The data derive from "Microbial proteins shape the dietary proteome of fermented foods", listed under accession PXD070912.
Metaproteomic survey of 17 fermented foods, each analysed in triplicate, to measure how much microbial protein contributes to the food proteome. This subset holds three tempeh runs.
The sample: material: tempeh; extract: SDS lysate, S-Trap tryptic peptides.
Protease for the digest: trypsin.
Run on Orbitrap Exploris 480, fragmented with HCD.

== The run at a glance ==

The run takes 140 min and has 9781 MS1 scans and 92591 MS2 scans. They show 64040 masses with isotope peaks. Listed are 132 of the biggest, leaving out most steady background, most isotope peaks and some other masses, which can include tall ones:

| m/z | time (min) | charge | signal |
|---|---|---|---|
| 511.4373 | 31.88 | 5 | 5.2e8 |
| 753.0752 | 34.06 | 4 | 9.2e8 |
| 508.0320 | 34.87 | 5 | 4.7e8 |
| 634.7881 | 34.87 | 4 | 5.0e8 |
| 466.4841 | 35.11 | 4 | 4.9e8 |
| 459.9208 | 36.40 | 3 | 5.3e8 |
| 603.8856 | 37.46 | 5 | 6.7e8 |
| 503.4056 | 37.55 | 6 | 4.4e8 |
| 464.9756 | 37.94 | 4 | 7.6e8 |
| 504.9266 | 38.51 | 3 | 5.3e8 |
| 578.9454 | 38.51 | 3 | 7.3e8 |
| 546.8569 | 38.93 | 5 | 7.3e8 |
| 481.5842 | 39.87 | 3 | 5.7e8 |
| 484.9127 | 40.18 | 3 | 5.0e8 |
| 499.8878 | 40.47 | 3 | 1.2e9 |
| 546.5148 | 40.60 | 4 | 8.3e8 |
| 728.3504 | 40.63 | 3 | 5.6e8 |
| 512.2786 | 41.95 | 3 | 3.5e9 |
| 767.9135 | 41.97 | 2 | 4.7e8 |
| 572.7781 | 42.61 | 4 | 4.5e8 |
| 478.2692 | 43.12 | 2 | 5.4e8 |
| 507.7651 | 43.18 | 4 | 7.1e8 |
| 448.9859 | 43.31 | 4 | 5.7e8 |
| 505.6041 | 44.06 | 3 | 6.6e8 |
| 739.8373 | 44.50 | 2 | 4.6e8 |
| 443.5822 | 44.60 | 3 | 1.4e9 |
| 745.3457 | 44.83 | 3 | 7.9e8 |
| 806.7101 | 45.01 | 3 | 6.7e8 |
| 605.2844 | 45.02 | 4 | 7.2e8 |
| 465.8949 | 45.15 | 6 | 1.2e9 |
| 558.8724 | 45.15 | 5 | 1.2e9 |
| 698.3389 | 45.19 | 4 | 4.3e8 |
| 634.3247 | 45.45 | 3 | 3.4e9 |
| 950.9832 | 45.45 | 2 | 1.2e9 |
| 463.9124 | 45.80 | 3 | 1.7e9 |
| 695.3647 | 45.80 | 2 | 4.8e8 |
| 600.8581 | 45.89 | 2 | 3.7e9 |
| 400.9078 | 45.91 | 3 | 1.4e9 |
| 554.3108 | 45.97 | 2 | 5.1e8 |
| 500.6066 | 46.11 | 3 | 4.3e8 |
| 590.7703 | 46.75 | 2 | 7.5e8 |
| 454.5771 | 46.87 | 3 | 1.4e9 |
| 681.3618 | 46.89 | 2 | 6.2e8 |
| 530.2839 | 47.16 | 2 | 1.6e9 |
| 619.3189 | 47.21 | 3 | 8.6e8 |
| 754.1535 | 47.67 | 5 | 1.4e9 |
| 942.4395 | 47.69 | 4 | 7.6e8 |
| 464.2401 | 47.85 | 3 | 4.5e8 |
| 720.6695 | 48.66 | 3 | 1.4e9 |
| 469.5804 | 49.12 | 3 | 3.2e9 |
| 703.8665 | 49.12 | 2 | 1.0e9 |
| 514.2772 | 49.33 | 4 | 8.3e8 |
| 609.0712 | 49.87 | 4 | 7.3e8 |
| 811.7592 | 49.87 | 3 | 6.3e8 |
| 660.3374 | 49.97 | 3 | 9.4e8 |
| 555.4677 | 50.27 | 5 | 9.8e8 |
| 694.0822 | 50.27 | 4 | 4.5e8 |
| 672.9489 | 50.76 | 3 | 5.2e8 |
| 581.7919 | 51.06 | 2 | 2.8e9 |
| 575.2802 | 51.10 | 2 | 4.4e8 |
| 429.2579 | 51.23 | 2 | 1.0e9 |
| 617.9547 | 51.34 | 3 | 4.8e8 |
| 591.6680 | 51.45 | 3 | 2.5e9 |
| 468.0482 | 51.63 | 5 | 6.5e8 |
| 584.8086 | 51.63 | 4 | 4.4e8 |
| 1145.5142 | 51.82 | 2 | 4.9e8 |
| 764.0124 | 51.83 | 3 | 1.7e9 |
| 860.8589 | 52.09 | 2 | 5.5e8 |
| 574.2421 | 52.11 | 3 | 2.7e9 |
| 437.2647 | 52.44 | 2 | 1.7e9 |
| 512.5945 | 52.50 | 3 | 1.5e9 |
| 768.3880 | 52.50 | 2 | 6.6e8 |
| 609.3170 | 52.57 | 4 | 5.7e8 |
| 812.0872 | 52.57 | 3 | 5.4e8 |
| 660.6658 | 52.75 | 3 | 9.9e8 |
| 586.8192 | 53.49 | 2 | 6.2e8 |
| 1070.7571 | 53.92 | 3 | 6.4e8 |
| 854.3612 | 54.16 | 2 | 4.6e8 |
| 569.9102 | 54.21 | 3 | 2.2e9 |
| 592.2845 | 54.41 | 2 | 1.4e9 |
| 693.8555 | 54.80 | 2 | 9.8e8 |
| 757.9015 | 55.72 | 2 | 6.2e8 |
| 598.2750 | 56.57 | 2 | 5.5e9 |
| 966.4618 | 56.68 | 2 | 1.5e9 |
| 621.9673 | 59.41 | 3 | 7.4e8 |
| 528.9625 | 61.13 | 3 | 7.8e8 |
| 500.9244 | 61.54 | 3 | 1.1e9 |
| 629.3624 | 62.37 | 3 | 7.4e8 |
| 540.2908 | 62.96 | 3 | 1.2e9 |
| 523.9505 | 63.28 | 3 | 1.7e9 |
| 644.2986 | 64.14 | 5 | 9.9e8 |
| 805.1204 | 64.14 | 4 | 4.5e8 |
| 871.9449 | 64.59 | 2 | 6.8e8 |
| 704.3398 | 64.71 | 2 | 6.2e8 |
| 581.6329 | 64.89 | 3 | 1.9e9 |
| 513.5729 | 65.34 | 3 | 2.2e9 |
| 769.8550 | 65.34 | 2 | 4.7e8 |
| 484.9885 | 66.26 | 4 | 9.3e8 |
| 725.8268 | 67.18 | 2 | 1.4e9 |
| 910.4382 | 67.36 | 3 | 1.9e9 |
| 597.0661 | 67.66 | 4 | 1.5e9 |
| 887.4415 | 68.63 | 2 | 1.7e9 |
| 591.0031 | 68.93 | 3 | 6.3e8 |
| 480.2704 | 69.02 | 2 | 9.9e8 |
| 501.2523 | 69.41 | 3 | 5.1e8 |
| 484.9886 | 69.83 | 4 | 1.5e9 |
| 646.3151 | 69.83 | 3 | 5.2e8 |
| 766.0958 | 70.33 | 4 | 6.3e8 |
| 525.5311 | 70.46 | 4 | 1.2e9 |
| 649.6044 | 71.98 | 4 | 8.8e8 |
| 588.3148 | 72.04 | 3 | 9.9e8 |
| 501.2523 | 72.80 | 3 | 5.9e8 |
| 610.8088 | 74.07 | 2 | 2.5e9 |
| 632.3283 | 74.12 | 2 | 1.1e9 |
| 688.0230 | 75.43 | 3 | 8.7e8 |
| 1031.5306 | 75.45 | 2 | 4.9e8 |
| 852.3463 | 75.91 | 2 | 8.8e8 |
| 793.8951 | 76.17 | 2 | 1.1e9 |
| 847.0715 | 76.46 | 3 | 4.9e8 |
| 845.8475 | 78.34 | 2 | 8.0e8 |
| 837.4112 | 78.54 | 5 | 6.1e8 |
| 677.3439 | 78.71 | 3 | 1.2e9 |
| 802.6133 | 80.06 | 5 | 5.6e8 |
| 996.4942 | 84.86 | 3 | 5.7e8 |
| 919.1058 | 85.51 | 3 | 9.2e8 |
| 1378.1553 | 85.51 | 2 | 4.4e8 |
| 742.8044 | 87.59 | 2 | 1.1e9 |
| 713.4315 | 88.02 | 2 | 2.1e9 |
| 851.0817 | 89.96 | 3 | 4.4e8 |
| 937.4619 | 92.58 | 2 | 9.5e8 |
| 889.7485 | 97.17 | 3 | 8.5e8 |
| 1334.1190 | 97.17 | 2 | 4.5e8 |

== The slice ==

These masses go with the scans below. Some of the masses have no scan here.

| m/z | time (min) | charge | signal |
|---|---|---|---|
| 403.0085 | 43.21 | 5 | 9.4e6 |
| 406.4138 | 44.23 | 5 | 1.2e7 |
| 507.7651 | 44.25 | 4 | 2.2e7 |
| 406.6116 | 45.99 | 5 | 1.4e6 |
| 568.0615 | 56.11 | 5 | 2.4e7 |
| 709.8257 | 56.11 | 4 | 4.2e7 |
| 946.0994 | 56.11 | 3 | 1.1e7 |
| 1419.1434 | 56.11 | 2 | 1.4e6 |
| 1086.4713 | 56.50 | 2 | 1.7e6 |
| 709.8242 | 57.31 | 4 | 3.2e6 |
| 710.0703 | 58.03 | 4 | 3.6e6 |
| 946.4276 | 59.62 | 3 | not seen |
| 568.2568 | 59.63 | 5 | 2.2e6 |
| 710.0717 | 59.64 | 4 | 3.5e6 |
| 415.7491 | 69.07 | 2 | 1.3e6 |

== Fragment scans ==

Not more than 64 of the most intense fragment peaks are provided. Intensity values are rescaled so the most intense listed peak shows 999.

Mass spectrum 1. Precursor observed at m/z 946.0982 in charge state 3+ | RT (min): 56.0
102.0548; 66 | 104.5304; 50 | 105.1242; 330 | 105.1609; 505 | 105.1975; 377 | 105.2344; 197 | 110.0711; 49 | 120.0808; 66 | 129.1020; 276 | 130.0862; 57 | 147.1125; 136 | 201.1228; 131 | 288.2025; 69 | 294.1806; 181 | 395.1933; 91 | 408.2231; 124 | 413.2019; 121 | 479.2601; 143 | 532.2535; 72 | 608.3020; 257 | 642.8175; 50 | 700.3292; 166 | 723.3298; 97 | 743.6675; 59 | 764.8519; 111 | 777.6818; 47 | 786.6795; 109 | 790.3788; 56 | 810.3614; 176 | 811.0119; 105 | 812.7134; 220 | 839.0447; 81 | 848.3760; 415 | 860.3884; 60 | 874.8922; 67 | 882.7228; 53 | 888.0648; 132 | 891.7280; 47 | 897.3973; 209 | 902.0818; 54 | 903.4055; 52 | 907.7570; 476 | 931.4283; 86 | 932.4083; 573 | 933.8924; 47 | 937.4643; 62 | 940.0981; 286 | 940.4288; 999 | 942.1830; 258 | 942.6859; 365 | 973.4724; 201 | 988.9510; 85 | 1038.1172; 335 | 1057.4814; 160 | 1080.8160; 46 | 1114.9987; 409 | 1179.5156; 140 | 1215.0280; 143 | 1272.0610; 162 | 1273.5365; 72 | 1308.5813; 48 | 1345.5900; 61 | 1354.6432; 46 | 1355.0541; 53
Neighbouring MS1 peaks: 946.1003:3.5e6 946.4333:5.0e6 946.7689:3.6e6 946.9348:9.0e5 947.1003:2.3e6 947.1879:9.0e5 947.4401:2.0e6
Possible identities:
1) DIGDINRTNERDEGYDLHDEANFK | 0.99
Peak identities:
mz,ion
147.1125,y1
294.1806,y2
408.2231,y3
479.2601,y4
608.3020,y5
723.3298,y6
860.3884,y7
973.4724,y8
1308.5813,y11
907.7570,y23^3
642.8175,b11^2
700.3292,b12^2
764.8519,b13^2
874.8922,b15^2
932.4083,b16^2
988.9510,b17^2
1057.4814,b18^2
1114.9987,b19^2
1179.5156,b20^2
1215.0280,b21^2
1272.0610,b22^2
1345.5900,b23^2
129.1020,y1-H2O
130.0862,y1-NH3
201.1228,a2
940.0981,p-H2O^3
940.4288,p-NH3^3
102.0548,imm. E
110.0711,imm. H
120.0808,imm. F

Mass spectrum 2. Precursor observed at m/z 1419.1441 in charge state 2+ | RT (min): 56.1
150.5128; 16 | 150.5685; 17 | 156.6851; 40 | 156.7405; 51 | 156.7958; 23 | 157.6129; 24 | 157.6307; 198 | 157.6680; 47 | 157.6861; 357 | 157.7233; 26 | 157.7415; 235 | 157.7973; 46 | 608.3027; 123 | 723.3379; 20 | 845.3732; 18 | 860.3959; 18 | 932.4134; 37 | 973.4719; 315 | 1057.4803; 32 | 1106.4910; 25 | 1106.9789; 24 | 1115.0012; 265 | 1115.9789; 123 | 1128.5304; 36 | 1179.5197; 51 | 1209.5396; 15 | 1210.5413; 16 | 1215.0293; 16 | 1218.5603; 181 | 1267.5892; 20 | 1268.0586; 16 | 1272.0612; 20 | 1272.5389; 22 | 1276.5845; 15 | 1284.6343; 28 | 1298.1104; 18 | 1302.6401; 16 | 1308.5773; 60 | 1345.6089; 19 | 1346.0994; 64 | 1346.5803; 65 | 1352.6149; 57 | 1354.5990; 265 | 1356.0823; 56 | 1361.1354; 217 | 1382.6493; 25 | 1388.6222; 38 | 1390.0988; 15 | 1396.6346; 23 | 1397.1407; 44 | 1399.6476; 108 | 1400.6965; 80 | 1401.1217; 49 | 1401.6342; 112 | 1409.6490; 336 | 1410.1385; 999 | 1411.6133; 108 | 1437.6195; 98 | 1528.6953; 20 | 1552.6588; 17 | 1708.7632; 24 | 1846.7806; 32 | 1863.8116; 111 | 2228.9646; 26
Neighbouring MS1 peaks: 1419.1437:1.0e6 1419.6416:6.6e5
Possible identities:
1) DIGDINRTNERDEGYDLHDEANFK at M+1 | 0.99
Peak identities:
mz,ion
608.3027,y5
723.3379,y6
860.3959,y7
973.4719,y8
1308.5773,y11
1437.6195,y12
1552.6588,y13
1708.7632,y14
1218.5603,y20^2
1361.1354,y23^2
1128.5304,b10
1284.6343,b11
1399.6476,b12
1528.6953,b13
1863.8116,b16
932.4134,b16^2
1057.4803,b18^2
2228.9646,b19
1115.0012,b19^2
1179.5197,b20^2
1215.0293,b21^2
1272.0612,b22^2
1345.6089,b23^2
1209.5396,y20-H2O^2
1352.6149,y23-NH3^2
1267.5892,b11-NH3
1382.6493,b12-NH3
1846.7806,b16-NH3
1106.4910,b19-NH3^2
1409.6490,p-H2O^2
1410.1385,p-NH3^2
1346.0994,b23^2 isotope

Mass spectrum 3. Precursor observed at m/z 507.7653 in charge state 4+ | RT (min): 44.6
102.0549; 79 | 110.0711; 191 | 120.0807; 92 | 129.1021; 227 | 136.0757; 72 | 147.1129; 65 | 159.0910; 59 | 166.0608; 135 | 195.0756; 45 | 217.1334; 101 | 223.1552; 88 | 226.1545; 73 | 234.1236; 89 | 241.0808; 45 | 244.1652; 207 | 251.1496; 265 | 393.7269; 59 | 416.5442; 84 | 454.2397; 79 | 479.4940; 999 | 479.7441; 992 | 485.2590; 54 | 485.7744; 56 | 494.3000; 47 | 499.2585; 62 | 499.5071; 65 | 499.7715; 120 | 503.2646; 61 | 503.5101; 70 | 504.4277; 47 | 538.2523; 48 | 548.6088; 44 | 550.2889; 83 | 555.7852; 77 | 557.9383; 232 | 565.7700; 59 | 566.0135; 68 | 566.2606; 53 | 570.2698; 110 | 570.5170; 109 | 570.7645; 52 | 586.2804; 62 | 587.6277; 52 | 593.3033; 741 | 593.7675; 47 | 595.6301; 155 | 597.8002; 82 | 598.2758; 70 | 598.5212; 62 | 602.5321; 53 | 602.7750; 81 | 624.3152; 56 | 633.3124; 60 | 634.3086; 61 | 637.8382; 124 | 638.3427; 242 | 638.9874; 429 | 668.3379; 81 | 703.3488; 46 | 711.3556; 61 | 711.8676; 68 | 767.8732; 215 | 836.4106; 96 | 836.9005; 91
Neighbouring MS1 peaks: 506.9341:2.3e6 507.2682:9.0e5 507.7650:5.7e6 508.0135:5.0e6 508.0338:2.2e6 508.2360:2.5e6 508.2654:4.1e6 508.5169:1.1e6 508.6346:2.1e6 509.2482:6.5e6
Possible identities:
1) LHENIARPSRADFYNPK | 0.99
Peak identities:
mz,ion
147.1129,y1
244.1652,y2
668.3379,y5
597.8002,y10^2
550.2889,y14^3
593.3033,y15^3
638.9874,y16^3
479.4940,y16^4
251.1496,b2
454.2397,b12^3
503.2646,b13^3
595.6301,b15^3
129.1021,y1-H2O
226.1545,y2-H2O
223.1552,a2
503.5101,p-NH3^4
102.0549,imm. E
110.0711,imm. H
120.0807,imm. F
136.0757,imm. Y
479.7441,y16^4 isotope

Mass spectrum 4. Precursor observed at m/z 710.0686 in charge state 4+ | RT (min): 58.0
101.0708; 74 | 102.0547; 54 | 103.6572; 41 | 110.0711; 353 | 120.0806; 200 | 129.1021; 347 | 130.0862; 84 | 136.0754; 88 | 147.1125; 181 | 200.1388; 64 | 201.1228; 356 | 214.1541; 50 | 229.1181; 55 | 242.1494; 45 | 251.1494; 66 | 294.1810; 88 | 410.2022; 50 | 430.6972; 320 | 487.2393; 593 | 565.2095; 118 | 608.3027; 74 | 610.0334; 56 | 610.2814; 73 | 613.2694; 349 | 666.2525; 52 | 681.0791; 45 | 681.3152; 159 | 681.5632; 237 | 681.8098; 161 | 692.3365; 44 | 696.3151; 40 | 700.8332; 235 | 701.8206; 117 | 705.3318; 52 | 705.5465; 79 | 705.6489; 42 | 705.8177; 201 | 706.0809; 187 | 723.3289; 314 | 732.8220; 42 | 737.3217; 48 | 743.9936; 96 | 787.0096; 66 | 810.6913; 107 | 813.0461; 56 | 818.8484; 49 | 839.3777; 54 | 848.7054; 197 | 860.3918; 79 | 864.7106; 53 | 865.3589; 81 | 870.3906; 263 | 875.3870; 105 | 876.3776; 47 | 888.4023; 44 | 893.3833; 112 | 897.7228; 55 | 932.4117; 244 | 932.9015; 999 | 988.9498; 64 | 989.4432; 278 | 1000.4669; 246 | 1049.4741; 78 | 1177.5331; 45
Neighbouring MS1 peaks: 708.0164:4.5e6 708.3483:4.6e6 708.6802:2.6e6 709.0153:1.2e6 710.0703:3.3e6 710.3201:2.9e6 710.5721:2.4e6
Relative to scan 1, the neutral mass is about 0.97 Da heavier. Shared peaks include that scan's y1, y2, y5, y6 and y7. Moved by the same mass, divided by the ion's charge: scan 1's b15^2 to 875.3870, b16^2 to 932.9015, b17^2 to 989.4432.
Possible identities:
1) DIGDINRTN(deam)ERDEGYDLHDEANFK | 0.70
2) DIGDIN(deam)RTNERDEGYDLHDEANFK | 0.25
The doubt is over which residue is modified.
Peak identities (top candidate):
mz,ion
147.1125,y1
294.1810,y2
608.3027,y5
723.3289,y6
860.3918,y7
430.6972,y7^2
487.2393,y8^2
613.2694,y15^3
737.3217,y18^3
813.0461,y20^3
870.3906,y22^3
681.3152,y23^4
229.1181,b2
1000.4669,b9
875.3870,b15^2
932.9015,b16^2
989.4432,b17^2
705.6489,b18^3
743.9936,b19^3
787.0096,b20^3
810.6913,b21^3
848.7054,b22^3
897.7228,b23^3
129.1021,y1-H2O
130.0862,y1-NH3
610.2814,b6-H2O
201.1228,a2
705.8177,p-NH3^4
251.1494,int(LH)
102.0547,imm. E
110.0711,imm. H
120.0806,imm. F
136.0754,imm. Y
681.5632,y23^4 isotope
681.8098,y23^4 2nd isotope

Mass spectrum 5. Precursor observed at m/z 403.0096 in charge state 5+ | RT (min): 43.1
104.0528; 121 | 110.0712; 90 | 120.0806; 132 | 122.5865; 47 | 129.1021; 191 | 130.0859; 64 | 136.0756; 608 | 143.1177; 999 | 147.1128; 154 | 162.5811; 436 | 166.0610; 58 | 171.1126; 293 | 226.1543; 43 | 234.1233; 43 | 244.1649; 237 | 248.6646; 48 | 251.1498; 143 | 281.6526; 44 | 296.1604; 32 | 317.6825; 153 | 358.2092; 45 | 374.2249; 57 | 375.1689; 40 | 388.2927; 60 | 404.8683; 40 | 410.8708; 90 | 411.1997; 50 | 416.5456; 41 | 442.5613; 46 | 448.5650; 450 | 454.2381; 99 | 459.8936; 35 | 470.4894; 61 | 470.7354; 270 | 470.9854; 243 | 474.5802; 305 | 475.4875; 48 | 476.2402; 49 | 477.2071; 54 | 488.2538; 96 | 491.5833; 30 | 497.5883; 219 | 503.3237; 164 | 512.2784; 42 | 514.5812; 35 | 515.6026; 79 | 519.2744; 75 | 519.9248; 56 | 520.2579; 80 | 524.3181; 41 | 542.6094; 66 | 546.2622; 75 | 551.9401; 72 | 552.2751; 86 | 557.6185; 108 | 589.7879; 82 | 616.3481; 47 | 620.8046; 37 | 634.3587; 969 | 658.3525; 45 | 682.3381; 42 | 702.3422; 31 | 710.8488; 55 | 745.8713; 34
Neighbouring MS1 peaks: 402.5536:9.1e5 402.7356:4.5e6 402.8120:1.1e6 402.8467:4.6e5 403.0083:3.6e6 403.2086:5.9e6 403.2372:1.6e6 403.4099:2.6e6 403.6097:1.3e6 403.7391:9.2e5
Compared with scan 3, this peptide measures about 17.02 Da lighter. Recurring here: that scan's b2, y1 and y2. Moved by the same mass, divided by the ion's charge: that scan's b12^3 to 448.5650, b13^3 to 497.5883.
Possible identities:
1) LHEN(-nh3)IARPSRADFYNPK | 0.65
2) anything else | 0.35
Peak identities:
mz,ion
147.1128,y1
244.1649,y2
122.5865,y2^2
358.2092,y3
474.5802,y12^3
512.2784,y13^3
251.1498,b2
477.2071,b4
448.5650,b12^3
745.8713,b13^2
497.5883,b13^3
551.9401,b14^3
129.1021,y1-H2O
130.0859,y1-NH3
226.1543,y2-H2O
375.1689,int(YNP)
110.0712,imm. H
120.0806,imm. F
136.0756,imm. Y
552.2751,b14^3 isotope

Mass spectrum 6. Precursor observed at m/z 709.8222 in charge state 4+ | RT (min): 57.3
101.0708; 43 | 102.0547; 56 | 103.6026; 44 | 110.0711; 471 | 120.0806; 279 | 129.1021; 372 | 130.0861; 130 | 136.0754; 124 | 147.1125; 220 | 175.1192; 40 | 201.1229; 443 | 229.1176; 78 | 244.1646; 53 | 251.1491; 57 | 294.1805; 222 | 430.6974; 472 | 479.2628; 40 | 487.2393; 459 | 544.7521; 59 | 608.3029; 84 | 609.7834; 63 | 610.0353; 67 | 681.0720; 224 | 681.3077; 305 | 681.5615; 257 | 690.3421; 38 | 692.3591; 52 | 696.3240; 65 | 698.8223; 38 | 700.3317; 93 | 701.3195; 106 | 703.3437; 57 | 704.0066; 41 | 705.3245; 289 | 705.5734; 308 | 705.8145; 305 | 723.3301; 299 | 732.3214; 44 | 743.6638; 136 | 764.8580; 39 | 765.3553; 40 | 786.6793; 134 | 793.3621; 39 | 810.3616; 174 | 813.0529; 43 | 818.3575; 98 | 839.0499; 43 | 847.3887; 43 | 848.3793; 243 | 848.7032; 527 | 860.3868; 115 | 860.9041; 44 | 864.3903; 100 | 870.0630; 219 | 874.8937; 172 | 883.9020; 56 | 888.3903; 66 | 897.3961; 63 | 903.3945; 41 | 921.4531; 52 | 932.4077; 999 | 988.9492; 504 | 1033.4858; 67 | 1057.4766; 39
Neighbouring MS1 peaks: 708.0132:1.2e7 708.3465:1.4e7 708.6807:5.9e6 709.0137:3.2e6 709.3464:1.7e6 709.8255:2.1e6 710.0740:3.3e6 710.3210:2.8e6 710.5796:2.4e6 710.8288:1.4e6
Same neutral mass as scan 1, at another charge. Shared peaks include that scan's b17^2, b18^2, y1, y2, y4, y5, y6 and y7.
Possible identities:
1) DIGDINRTNERDEGYDLHDEANFK | 0.99
Peak identities:
mz,ion
147.1125,y1
294.1805,y2
479.2628,y4
608.3029,y5
723.3301,y6
860.3868,y7
430.6974,y7^2
487.2393,y8^2
544.7521,y9^2
870.0630,y22^3
229.1176,b2
700.3317,b12^2
764.8580,b13^2
793.3621,b14^2
874.8937,b15^2
932.4077,b16^2
988.9492,b17^2
1057.4766,b18^2
705.3245,b18^3
743.6638,b19^3
786.6793,b20^3
810.3616,b21^3
848.3793,b22^3
897.3961,b23^3
129.1021,y1-H2O
130.0861,y1-NH3
201.1229,a2
705.5734,p-NH3^4
251.1491,int(LH)
102.0547,imm. E
110.0711,imm. H
120.0806,imm. F
136.0754,imm. Y
765.3553,b13^2 isotope

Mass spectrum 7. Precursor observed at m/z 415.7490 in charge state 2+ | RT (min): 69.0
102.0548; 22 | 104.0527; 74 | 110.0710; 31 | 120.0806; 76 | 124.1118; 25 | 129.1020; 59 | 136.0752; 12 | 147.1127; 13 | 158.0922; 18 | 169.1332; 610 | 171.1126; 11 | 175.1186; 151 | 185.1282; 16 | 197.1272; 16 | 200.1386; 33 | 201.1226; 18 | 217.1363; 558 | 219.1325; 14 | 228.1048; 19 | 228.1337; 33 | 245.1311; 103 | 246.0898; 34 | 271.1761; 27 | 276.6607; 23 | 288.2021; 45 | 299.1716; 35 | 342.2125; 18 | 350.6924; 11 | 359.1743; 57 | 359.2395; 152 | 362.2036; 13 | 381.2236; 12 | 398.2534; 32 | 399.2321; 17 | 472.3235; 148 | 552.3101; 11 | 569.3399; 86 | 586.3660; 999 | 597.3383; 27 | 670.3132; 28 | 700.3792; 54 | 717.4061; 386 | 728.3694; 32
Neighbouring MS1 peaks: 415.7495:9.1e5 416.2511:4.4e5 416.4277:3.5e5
Possible identities:
1) LMNLAIR | 0.99
Peak identities:
mz,ion
175.1186,y1
288.2021,y2
359.2395,y3
472.3235,y4
586.3660,y5
717.4061,y6
245.1311,b2
359.1743,b3
158.0922,y1-NH3
271.1761,y2-NH3
342.2125,y3-NH3
569.3399,y5-NH3
700.3792,y6-NH3
350.6924,y6-NH3^2
217.1363,a2
185.1282,int(LA)
200.1386,int(NL-CO)
228.1337,int(NL)
246.0898,int(MN)
299.1716,int(NLA)
104.0527,imm. M

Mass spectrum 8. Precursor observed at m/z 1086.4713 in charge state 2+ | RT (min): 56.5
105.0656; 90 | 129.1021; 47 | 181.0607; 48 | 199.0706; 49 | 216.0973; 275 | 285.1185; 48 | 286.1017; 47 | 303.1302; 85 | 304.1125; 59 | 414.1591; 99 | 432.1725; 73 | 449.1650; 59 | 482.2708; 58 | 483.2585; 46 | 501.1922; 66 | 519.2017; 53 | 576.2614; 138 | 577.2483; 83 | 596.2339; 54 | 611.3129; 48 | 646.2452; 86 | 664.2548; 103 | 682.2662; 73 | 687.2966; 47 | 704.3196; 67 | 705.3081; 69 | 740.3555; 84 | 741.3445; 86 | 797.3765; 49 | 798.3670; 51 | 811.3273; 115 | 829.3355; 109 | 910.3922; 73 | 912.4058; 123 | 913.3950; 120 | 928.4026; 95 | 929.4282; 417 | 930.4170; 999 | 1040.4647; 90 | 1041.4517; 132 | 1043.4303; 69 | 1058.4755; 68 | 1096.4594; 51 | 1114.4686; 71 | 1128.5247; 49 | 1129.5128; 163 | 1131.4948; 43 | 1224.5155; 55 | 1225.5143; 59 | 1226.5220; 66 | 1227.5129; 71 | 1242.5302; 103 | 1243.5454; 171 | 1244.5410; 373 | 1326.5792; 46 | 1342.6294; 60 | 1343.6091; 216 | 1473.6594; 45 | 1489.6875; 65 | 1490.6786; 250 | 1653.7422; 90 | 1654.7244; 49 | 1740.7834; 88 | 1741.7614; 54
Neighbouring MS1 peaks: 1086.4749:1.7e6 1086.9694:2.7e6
Possible identities: not identified

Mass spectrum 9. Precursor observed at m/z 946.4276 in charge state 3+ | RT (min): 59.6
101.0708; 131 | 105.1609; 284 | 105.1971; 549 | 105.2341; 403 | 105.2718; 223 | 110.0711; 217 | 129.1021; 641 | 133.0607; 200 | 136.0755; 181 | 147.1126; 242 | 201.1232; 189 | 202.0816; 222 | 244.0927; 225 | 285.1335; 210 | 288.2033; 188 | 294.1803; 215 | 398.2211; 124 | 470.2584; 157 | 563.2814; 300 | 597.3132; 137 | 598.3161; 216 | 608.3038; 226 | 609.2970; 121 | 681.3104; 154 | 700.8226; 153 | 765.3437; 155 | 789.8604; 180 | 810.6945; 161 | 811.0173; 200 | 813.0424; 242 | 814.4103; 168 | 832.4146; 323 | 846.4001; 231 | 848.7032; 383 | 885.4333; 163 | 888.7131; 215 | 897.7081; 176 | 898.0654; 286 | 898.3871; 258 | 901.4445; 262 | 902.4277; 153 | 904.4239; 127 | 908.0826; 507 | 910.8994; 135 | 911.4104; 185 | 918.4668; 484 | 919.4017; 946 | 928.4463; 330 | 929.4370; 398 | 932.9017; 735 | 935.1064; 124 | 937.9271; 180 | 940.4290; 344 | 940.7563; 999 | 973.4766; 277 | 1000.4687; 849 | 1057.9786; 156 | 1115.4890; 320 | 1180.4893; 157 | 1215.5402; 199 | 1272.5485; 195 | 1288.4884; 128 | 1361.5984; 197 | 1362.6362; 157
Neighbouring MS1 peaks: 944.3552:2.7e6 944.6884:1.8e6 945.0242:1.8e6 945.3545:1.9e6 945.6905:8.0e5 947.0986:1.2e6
Relative to scan 1, this peptide measures about 0.99 Da heavier. Shared peaks include scan 1's y1, y2, y5 and y8. Moved by the same mass, divided by the ion's charge: scan 1's b12^2 to 700.8226, b13^2 to 765.3437, b16^2 to 932.9017, b18^2 to 1057.9786, b19^2 to 1115.4890.
Possible identities:
1) DIGDINRTN(deam)ERDEGYDLHDEANFK | 0.90
Peak identities:
mz,ion
147.1126,y1
294.1803,y2
608.3038,y5
973.4766,y8
919.4017,y15^2
908.0826,y23^3
885.4333,b8
1000.4687,b9
700.8226,b12^2
765.3437,b13^2
932.9017,b16^2
1057.9786,b18^2
1115.4890,b19^2
1272.5485,b22^2
129.1021,y1-H2O
910.8994,y15-NH3^2
201.1232,a2
940.4290,p-H2O^3
940.7563,p-NH3^3
110.0711,imm. H
136.0755,imm. Y

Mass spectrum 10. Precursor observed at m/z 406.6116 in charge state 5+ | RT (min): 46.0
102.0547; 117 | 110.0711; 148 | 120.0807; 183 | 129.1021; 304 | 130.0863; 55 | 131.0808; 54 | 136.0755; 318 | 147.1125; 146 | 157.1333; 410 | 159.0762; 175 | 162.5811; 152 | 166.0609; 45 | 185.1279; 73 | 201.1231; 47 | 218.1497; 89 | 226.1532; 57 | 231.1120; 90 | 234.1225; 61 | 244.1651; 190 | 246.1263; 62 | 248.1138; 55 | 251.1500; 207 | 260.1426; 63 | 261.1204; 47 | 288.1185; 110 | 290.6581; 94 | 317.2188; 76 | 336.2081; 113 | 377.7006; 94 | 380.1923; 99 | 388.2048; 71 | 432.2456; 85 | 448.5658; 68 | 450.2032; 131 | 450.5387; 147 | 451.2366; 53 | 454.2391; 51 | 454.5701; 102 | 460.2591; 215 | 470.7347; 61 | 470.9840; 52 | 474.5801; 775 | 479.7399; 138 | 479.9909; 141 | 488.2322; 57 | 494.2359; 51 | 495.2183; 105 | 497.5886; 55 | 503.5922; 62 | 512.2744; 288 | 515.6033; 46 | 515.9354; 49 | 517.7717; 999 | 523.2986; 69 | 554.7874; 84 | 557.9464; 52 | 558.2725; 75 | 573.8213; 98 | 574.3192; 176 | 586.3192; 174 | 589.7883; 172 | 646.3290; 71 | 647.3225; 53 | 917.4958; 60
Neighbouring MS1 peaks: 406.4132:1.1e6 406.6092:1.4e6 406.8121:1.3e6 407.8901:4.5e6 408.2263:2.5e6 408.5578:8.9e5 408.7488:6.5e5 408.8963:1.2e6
Against scan 3, the neutral mass is about 0.99 Da heavier. Shared peaks include that scan's b2, y1 and y2. Moved by the same mass, divided by the ion's charge: that scan's b12^3 to 454.5701, b13^3 to 503.5922.
Possible identities:
1) LHEN(deam)IARPSRADFYNPK | 0.60
2) LHENIARPSRADFYN(deam)PK | 0.25
3) LHENIARPSRADFYNPK at M+1 | 0.05
Peak identities (top candidate):
mz,ion
147.1125,y1
244.1651,y2
474.5801,y12^3
512.2744,y13^3
251.1500,b2
380.1923,b3
495.2183,b4
248.1138,b4^2
454.5701,b12^3
503.5922,b13^3
557.9464,b14^3
129.1021,y1-H2O
130.0863,y1-NH3
226.1532,y2-H2O
102.0547,imm. E
110.0711,imm. H
120.0807,imm. F
136.0755,imm. Y

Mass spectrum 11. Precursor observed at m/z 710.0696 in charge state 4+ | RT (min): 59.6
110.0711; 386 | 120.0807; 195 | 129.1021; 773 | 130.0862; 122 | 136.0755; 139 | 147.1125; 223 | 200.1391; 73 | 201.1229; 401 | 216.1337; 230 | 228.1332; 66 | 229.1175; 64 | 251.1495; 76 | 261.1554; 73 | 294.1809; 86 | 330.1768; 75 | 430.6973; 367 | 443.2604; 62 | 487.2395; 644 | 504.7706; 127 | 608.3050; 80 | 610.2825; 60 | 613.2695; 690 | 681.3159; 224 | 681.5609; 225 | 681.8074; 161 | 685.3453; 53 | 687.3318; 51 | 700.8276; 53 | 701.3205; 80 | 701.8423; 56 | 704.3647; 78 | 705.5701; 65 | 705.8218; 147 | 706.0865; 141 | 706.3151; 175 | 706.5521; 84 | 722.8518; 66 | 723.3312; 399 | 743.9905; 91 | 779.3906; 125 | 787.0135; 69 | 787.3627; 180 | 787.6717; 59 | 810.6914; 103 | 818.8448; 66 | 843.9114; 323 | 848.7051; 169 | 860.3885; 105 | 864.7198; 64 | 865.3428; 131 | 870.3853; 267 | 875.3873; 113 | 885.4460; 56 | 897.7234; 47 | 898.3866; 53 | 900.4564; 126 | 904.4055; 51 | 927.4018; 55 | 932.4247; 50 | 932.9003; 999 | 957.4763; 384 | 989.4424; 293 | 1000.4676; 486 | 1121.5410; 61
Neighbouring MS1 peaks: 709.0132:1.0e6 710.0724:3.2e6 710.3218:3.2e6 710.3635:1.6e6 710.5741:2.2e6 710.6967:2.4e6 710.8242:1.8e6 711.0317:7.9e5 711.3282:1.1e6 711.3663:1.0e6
The same neutral mass as scan 9, at another charge and at about the same time. Recurring here: that scan's b8, b9, b12^2, b16^2, y1, y2 and y5.
Possible identities:
1) DIGDINRTN(deam)ERDEGYDLHDEANFK | 0.85
2) DIGDIN(deam)RTNERDEGYDLHDEANFK | 0.10
The doubt is over which residue is modified.
Peak identities (top candidate):
mz,ion
147.1125,y1
294.1809,y2
608.3050,y5
723.3312,y6
860.3885,y7
430.6973,y7^2
487.2395,y8^2
613.2695,y15^3
870.3853,y22^3
681.3159,y23^4
229.1175,b2
885.4460,b8
1000.4676,b9
700.8276,b12^2
875.3873,b15^2
932.9003,b16^2
989.4424,b17^2
743.9905,b19^3
787.0135,b20^3
810.6914,b21^3
848.7051,b22^3
897.7234,b23^3
129.1021,y1-H2O
130.0862,y1-NH3
610.2825,b6-H2O
201.1229,a2
705.5701,p-H2O^4
705.8218,p-NH3^4
200.1391,int(IN-CO)
228.1332,int(IN)
251.1495,int(LH)
110.0711,imm. H
120.0807,imm. F
136.0755,imm. Y
681.5609,y23^4 isotope
681.8074,y23^4 2nd isotope

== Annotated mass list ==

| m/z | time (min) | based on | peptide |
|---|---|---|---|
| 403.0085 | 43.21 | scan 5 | LHEN(-nh3)IARPSRADFYNPK (uncertain) |
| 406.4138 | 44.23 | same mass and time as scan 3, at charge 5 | LHENIARPSRADFYNPK |
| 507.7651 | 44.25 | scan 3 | LHENIARPSRADFYNPK |
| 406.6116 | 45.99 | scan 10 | LHEN(deam)IARPSRADFYNPK (modification uncertain) |
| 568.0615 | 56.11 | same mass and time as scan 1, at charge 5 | DIGDINRTNERDEGYDLHDEANFK |
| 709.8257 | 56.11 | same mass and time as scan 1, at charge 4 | DIGDINRTNERDEGYDLHDEANFK |
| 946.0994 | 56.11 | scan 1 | DIGDINRTNERDEGYDLHDEANFK |
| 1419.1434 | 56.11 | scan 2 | DIGDINRTNERDEGYDLHDEANFK at M+1 |
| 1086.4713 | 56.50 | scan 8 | unassigned |
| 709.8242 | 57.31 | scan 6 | DIGDINRTNERDEGYDLHDEANFK |
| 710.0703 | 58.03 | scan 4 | DIGDINRTN(deam)ERDEGYDLHDEANFK (site uncertain) |
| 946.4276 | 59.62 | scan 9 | DIGDINRTN(deam)ERDEGYDLHDEANFK |
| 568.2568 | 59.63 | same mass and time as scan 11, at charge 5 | DIGDINRTN(deam)ERDEGYDLHDEANFK (site uncertain) |
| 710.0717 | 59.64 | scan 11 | DIGDINRTN(deam)ERDEGYDLHDEANFK (site uncertain) |
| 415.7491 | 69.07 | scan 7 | LMNLAIR |